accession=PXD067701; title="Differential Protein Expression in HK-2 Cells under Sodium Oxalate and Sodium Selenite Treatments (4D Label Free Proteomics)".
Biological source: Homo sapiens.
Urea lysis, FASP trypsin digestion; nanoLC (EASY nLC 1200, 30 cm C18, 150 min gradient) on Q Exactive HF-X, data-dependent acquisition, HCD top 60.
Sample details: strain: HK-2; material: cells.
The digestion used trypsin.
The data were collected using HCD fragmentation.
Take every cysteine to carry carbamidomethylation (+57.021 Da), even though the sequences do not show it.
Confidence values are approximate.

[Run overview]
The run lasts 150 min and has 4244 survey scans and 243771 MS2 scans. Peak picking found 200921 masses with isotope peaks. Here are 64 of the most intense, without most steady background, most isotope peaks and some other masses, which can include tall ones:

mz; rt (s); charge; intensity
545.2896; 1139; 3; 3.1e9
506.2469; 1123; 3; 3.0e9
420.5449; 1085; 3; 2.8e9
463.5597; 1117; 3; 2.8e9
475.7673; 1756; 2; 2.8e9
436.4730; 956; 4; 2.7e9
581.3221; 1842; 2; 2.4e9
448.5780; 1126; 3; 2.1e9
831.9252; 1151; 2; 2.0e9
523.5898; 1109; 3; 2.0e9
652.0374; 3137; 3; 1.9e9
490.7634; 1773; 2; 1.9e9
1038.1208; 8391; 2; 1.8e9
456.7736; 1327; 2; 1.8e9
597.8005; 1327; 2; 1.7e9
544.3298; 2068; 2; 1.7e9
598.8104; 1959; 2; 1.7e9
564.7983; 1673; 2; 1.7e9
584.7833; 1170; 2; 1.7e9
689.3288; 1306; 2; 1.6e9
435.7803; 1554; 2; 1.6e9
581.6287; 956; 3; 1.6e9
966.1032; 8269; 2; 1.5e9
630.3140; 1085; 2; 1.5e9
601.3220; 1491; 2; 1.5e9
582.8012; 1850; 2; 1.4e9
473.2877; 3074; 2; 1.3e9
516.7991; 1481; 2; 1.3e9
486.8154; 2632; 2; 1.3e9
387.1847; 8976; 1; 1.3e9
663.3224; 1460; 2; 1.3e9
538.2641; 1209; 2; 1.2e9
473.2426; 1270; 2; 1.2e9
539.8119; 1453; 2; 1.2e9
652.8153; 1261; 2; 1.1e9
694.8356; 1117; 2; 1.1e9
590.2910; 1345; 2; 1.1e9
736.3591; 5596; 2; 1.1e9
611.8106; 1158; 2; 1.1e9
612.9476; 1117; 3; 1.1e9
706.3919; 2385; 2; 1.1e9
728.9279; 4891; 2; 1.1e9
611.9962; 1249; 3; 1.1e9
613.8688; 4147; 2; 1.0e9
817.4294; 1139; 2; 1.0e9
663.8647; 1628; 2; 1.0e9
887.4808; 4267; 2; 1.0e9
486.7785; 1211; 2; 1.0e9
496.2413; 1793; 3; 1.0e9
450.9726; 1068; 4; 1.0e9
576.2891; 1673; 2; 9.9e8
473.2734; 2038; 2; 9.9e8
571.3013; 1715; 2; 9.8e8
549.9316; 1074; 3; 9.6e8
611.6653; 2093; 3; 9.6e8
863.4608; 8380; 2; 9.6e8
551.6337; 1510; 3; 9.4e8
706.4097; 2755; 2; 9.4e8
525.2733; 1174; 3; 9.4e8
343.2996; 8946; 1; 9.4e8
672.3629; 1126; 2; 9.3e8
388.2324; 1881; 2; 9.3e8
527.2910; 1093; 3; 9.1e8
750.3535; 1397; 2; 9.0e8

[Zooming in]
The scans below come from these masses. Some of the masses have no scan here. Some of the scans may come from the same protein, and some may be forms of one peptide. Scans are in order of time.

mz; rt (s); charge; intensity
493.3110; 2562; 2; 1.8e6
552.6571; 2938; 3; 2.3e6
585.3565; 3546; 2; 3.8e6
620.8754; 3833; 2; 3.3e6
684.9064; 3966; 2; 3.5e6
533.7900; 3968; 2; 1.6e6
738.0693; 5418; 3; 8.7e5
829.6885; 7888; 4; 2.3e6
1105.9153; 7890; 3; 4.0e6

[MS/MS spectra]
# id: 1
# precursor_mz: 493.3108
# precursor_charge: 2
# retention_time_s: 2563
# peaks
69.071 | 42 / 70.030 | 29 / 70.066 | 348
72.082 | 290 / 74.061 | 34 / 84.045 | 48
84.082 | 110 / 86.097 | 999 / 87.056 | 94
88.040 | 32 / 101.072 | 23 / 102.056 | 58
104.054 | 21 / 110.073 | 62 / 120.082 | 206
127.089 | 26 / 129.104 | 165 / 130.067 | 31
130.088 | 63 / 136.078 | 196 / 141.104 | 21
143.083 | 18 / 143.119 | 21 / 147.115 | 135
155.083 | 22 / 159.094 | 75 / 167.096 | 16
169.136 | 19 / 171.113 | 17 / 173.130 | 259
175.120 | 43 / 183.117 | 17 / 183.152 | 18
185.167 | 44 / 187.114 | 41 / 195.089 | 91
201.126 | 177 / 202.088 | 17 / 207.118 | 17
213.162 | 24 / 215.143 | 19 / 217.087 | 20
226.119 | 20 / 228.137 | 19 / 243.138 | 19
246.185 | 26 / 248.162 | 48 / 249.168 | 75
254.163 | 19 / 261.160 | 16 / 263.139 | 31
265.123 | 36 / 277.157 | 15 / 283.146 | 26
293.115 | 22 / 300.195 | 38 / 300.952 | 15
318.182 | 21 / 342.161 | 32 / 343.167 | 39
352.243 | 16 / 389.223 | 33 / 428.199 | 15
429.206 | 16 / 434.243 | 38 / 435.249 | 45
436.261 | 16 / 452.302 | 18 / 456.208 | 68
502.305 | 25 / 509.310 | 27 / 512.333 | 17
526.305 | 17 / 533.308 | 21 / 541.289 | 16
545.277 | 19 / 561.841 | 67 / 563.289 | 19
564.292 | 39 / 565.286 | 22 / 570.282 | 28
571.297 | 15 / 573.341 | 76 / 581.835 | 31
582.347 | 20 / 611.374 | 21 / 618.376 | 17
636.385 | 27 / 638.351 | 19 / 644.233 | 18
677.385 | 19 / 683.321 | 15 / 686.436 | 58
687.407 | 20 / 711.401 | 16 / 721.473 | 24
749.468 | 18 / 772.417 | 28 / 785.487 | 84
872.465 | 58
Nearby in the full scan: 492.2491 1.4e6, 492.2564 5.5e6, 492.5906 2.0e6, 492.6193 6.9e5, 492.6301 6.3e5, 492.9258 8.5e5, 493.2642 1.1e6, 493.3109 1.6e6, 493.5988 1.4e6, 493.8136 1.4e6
Possible sequences: {"SIVIALAGNK": "85%"}
What each peak is: 72.082 -> Imm-V; 84.082 -> Imm-K-NH3; 86.097 -> Imm-L/I; 87.056 -> Imm-N; 129.104 -> y1-H2O; 130.088 -> y1-NH3; 147.115 -> y1; 173.130 -> a2; 183.117 -> b2-H2O; 201.126 -> b2; 243.138 -> y5-NH3^2; 261.160 -> y2; 300.195 -> b3; 318.182 -> y3; 389.223 -> y4; 502.305 -> y5; 573.341 -> y6; 686.436 -> y7; 785.487 -> y8

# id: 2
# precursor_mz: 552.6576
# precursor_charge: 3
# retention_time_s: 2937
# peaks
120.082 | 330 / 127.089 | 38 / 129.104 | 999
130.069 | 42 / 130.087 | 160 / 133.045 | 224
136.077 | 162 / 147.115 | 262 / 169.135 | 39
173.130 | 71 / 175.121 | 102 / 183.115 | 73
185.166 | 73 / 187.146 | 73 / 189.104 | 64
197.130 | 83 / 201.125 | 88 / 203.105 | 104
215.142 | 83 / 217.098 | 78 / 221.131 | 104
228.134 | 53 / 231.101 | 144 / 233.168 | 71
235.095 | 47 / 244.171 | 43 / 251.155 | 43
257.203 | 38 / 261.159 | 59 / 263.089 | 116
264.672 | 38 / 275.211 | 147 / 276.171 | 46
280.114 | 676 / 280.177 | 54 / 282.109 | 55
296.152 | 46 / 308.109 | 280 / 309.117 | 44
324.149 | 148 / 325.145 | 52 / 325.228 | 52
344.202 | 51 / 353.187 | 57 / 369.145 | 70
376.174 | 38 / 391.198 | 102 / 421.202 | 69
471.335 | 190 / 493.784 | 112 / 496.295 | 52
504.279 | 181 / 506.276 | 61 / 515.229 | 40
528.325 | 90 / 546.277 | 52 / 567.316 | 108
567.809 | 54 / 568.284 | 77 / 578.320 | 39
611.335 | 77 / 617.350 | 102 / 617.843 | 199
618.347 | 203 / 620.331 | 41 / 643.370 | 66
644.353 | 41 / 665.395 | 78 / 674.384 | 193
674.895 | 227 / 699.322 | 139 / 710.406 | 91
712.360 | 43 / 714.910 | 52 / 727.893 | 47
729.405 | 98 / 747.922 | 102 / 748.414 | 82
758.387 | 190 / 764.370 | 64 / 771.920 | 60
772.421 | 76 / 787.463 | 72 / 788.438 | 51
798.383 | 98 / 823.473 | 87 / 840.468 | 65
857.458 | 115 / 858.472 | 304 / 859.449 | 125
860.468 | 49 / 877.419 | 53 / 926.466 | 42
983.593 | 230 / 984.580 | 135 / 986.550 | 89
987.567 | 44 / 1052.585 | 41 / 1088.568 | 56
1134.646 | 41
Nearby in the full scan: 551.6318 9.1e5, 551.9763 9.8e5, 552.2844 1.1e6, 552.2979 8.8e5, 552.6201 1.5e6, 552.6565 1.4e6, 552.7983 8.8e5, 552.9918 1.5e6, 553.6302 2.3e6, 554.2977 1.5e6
Possible sequences: {"LNDTTKPVGLLLSER": "80%"}
What each peak is: 175.121 -> y1; 228.134 -> b2; 325.145 -> b3-H2O; 391.198 -> y3; 504.279 -> y4; 617.350 -> y5; 714.910 -> y13^2; 771.920 -> y14^2; 772.421 -> y14^2 isotope; 787.463 -> y7; 983.593 -> y9; 1134.646 -> b11-H2O

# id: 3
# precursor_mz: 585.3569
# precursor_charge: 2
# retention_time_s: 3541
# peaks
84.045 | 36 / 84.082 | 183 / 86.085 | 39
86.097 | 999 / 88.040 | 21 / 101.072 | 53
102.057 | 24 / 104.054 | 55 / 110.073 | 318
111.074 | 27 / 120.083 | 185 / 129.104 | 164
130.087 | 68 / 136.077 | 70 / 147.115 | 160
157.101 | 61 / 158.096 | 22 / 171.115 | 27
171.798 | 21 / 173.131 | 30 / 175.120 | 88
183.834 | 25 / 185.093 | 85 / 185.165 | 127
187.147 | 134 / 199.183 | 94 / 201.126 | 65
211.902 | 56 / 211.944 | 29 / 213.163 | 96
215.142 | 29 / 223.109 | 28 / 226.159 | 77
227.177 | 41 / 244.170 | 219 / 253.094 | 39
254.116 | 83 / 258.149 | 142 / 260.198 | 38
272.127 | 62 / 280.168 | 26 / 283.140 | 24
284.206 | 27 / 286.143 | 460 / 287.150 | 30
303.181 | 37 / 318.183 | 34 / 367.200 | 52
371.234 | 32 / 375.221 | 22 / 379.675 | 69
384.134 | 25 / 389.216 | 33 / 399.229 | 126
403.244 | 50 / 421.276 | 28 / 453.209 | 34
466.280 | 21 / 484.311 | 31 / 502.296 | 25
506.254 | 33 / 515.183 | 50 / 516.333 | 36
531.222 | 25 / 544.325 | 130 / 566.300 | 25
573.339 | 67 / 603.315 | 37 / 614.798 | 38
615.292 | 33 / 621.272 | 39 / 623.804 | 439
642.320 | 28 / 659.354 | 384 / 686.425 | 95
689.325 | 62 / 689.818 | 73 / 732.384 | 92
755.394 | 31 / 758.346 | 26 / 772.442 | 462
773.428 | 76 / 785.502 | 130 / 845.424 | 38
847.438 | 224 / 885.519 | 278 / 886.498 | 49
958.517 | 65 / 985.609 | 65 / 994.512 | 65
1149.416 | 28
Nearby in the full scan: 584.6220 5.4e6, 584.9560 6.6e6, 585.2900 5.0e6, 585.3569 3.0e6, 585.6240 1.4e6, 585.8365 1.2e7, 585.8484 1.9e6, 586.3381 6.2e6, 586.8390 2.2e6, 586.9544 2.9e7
Compared with scan 1, this peptide measures about 184.09 Da heavier. Shared peaks include that scan's y1, y3, y4, y5, y6, y7 and y8.
Possible sequences: {"SPSIVIALAGNK": "98%"}
What each peak is: 84.082 -> Imm-K-NH3; 86.097 -> Imm-L/I; 129.104 -> y1-H2O; 130.087 -> y1-NH3; 147.115 -> y1; 157.101 -> a2; 185.093 -> b2; 254.116 -> b3-H2O; 272.127 -> b3; 318.183 -> y3; 367.200 -> b4-H2O; 389.216 -> y4; 484.311 -> y10-H2O^2; 502.296 -> y5; 573.339 -> y6; 686.425 -> y7; 785.502 -> y8; 985.609 -> y10

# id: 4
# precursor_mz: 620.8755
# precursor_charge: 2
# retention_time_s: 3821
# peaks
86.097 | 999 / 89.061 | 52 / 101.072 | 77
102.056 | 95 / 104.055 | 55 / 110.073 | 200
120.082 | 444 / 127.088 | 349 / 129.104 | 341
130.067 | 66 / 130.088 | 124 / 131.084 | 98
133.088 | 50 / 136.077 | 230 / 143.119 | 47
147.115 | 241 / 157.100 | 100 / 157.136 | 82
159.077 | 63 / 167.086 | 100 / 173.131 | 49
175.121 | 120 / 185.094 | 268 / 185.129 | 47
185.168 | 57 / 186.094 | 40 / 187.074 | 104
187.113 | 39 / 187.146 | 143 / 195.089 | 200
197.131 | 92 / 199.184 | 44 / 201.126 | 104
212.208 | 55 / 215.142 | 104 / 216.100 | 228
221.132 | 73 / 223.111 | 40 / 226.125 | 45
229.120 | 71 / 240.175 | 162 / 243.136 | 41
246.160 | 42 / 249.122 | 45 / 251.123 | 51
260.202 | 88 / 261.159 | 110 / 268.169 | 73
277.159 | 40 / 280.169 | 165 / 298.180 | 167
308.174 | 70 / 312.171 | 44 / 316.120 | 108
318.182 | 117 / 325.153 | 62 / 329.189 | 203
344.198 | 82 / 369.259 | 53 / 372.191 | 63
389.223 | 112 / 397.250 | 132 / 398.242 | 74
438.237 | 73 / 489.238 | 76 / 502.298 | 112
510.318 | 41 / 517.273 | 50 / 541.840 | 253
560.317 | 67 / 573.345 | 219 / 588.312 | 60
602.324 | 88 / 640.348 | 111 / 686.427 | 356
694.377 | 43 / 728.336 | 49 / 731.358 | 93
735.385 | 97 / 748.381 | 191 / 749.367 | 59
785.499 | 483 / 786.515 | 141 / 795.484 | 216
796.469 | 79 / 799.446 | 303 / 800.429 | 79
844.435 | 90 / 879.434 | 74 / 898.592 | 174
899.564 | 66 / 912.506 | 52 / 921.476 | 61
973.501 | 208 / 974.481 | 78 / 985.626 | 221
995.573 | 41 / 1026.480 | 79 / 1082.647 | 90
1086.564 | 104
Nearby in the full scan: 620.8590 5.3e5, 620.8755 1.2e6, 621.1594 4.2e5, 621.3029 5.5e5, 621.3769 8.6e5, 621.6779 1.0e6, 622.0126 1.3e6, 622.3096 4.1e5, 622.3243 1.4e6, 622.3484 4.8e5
Compared with scan 3, the neutral mass is about 71.04 Da heavier. Recurring here: that scan's y1, y3, y4, y5, y6, y7, y8 and y10.
Possible sequences: {"ASPSIVIALAGNK": "99%"}
What each peak is: 86.097 -> Imm-L/I; 129.104 -> y1-H2O; 130.088 -> y1-NH3; 131.084 -> a2; 147.115 -> y1; 159.077 -> b2; 261.159 -> y2; 280.169 -> internal PSI-H2O; 298.180 -> internal PSI; 318.182 -> y3; 325.153 -> b4-H2O; 372.191 -> y4-NH3; 389.223 -> y4; 397.250 -> internal PSIV; 438.237 -> b5-H2O; 502.298 -> y5; 541.840 -> y11^2; 573.345 -> y6; 686.427 -> y7; 785.499 -> y8; 898.592 -> y9; 985.626 -> y10

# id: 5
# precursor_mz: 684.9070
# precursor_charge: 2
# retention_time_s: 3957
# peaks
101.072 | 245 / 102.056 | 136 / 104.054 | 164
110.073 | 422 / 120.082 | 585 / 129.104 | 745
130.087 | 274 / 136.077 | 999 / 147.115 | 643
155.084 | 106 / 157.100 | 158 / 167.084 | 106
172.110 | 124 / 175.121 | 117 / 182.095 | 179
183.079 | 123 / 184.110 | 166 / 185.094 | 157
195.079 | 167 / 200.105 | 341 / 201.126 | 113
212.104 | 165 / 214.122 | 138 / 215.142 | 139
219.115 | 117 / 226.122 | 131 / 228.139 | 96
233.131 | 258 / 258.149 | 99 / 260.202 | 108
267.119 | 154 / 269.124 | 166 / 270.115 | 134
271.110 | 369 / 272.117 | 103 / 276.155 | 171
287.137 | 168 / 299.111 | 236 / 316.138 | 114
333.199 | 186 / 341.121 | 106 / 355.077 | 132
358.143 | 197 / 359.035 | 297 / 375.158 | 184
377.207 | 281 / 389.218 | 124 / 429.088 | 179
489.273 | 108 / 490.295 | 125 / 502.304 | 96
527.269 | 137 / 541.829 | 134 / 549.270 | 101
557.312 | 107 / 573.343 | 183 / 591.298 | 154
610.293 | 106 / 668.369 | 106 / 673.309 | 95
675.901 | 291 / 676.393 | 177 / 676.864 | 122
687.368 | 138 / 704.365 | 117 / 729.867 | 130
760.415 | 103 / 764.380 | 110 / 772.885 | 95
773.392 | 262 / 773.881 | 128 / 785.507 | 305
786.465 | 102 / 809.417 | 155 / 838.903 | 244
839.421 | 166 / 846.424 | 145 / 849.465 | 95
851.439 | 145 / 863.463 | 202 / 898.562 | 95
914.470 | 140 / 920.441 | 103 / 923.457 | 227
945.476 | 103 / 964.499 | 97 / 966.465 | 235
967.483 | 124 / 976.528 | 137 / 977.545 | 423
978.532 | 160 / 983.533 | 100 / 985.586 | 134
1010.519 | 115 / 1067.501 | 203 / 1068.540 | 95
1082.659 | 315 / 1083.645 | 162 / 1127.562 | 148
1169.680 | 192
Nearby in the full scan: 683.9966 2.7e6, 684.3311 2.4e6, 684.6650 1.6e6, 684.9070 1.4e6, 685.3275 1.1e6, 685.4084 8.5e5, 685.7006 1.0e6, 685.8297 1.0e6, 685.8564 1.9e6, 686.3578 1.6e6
Compared with scan 4, the neutral mass is about 128.06 Da heavier. Recurring here: that scan's y1, y4, y5, y6, y8 and y11^2. Moved by the same mass: scan 4's b2 to 287.137 (b3 here).
Possible sequences: {"QASPSIVIALAGNK": "99%"}
What each peak is: 101.072 -> a1; 129.104 -> y1-H2O; 130.087 -> y1-NH3; 147.115 -> y1; 172.110 -> a2; 182.095 -> b2-H2O; 183.079 -> b2-NH3; 200.105 -> b2; 269.124 -> b3-H2O; 270.115 -> b3-NH3; 287.137 -> b3; 389.218 -> y4; 502.304 -> y5; 541.829 -> y11^2; 573.343 -> y6; 675.901 -> precursor-H2O^2; 676.393 -> precursor-NH3^2; 785.507 -> y8; 898.562 -> y9; 985.586 -> y10; 1082.659 -> y11; 1169.680 -> y12

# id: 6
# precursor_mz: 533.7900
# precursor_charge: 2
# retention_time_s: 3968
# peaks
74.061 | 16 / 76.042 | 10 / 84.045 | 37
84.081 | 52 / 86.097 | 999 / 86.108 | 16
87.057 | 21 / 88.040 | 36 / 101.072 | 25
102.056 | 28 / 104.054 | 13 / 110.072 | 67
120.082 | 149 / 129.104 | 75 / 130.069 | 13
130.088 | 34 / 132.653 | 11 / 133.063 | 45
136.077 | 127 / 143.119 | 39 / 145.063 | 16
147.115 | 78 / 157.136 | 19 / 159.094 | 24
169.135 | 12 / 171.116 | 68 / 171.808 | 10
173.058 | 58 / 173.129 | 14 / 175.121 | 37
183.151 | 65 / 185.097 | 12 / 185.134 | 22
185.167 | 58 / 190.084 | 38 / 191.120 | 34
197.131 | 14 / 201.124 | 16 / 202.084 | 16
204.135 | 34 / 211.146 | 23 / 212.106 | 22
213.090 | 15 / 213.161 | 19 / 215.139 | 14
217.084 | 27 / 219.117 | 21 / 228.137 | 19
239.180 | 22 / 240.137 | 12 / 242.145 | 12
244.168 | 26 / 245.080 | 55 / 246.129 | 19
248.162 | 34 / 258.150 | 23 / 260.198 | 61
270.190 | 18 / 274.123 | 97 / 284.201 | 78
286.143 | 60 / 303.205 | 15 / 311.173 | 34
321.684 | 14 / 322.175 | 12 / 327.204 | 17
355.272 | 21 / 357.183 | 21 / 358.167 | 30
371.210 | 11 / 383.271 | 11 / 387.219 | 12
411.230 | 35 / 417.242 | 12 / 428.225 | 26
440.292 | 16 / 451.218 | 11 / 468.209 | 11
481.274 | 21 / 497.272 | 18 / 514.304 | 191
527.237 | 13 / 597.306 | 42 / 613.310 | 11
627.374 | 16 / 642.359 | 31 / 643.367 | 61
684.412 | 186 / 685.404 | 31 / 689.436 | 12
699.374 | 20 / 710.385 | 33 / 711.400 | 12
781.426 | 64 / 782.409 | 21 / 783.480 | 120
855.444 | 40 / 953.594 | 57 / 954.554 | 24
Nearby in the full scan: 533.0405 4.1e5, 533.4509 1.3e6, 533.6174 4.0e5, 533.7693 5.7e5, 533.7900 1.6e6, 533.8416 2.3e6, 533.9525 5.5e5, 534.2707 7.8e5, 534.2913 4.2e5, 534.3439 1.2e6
Possible sequences: {"DGLAIWYTK": "90%"}
What each peak is: 74.061 -> Imm-T; 84.081 -> Imm-K-NH3; 86.097 -> Imm-L/I; 88.040 -> a1; 129.104 -> y1-H2O; 130.088 -> y1-NH3; 136.077 -> Imm-Y; 145.063 -> a2; 147.115 -> y1; 159.094 -> Imm-W; 173.058 -> b2; 248.162 -> y2; 258.150 -> a3; 286.143 -> b3; 357.183 -> b4; 371.210 -> internal AIW; 411.230 -> y3; 597.306 -> y4; 710.385 -> y5; 781.426 -> y6

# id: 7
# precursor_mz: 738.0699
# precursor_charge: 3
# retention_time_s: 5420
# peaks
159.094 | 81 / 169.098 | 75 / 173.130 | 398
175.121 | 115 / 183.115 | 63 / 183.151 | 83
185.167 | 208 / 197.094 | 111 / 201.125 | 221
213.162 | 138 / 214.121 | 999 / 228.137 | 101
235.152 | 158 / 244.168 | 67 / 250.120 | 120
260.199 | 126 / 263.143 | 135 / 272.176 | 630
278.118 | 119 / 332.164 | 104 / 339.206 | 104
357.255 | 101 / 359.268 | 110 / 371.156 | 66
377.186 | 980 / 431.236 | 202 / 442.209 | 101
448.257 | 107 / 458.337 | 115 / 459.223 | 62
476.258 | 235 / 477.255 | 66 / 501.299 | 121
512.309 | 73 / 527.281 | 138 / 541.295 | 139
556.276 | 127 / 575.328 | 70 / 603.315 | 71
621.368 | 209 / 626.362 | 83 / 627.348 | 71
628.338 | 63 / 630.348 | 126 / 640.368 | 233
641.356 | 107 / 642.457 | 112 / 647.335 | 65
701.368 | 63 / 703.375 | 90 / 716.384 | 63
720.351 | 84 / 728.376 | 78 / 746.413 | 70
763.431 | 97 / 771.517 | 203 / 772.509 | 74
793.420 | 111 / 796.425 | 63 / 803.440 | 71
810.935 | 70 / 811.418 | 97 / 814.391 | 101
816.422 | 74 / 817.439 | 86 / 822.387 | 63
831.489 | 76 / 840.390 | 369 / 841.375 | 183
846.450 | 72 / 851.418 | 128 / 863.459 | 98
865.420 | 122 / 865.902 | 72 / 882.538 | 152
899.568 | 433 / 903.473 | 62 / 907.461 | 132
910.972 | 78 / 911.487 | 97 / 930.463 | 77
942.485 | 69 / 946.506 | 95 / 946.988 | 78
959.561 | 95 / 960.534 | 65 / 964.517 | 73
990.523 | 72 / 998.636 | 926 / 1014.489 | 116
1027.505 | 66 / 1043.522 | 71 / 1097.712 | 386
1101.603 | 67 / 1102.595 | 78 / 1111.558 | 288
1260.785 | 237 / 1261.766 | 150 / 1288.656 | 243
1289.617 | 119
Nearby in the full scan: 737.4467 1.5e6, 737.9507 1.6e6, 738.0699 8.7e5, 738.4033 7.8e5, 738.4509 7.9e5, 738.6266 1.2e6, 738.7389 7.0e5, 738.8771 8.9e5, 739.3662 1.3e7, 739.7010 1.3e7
Possible sequences: {"AAPPALLEPLQPPTDVSQDPR": "90%"}
What each peak is: 175.121 -> y1; 272.176 -> y2; 459.223 -> y8^2; 556.276 -> y10^2; 701.368 -> y6; 716.384 -> y13-H2O^2; 763.431 -> b8; 846.450 -> y15^2; 1014.489 -> y9; 1111.558 -> y10
Probable co-eluting peptide: VNYVVQEAIVVIK, 2+, precursor 737.45. Ions: 214.121 -> b2; 260.199 -> y2; 359.268 -> y3; 377.186 -> b3; 458.337 -> y4; 476.258 -> b4; 575.328 -> b5; 899.568 -> y8; 903.473 -> b8; 998.636 -> y9; 1097.712 -> y10

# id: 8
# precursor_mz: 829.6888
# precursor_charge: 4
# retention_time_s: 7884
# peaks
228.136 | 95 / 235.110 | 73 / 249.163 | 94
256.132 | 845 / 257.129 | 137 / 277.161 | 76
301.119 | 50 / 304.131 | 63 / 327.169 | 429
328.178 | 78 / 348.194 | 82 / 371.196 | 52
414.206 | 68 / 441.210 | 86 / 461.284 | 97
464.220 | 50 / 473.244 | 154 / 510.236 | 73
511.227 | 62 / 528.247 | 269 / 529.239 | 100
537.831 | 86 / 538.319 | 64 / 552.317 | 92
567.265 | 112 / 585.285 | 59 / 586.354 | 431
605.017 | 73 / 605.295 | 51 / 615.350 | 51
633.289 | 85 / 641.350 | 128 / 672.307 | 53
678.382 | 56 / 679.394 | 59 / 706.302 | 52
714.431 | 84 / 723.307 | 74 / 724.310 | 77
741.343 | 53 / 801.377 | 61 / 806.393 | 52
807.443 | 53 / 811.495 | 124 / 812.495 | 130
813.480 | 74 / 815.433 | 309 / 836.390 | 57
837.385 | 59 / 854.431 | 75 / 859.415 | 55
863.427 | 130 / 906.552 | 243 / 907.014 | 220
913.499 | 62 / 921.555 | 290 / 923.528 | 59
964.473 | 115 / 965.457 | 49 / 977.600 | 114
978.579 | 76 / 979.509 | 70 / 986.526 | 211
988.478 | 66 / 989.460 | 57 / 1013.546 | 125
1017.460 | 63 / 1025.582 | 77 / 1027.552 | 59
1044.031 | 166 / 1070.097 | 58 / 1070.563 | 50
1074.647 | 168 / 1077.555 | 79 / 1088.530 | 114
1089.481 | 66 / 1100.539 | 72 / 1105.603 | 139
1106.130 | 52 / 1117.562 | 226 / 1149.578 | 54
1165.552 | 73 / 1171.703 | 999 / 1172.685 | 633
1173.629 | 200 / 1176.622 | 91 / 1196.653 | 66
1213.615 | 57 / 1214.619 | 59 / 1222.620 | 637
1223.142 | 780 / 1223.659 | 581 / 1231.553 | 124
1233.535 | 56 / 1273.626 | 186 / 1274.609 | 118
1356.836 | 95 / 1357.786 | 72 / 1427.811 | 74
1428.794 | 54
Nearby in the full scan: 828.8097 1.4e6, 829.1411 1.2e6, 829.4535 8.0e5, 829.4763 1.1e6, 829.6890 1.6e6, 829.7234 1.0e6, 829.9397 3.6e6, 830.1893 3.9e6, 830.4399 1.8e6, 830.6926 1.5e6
Possible sequences: {"[Acetyl]-AAAANSGSSLPLFDCPTWAGKPPPGLHLDVVK": "90%"}
What each peak is: 228.136 -> a3; 256.132 -> b3; 257.129 -> internal AAN; 327.169 -> b4; 441.210 -> b5; 473.244 -> internal PLFD; 510.236 -> b6-H2O; 511.227 -> b6-NH3; 528.247 -> b6; 537.831 -> y10^2; 567.265 -> b7-H2O; 586.354 -> y11^2; 641.350 -> internal PTWAGK; 672.307 -> b8; 714.431 -> y14^2; 815.433 -> y22^3; 977.600 -> y9; 986.526 -> y18^2; 1044.031 -> y19^2; 1074.647 -> y10; 1117.562 -> y20^2; 1171.703 -> y11; 1213.615 -> y22-H2O^2; 1222.620 -> y22^2; 1356.836 -> y13; 1427.811 -> y14

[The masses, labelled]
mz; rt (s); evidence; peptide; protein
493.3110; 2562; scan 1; SIVIALAGNK; RAB5B
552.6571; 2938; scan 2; LNDTTKPVGLLLSER (uncertain); BCCIP, if the peptide is right
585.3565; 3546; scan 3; SPSIVIALAGNK; RAB5B
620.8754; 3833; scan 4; ASPSIVIALAGNK; RAB5B
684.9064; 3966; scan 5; QASPSIVIALAGNK; RAB5B
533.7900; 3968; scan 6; DGLAIWYTK; LMAN2L
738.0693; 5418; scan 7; AAPPALLEPLQPPTDVSQDPR; MED25
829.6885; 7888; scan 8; [Acetyl]-AAAANSGSSLPLFDCPTWAGKPPPGLHLDVVK; PPP1R8
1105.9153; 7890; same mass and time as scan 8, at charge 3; [Acetyl]-AAAANSGSSLPLFDCPTWAGKPPPGLHLDVVK; PPP1R8

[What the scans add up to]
- Scans 1, 3, 4 and 5: 4 peptides of Ras-related protein Rab-5B (RAB5B, P61020). These scans cover residues 121-134 of its 215 residues.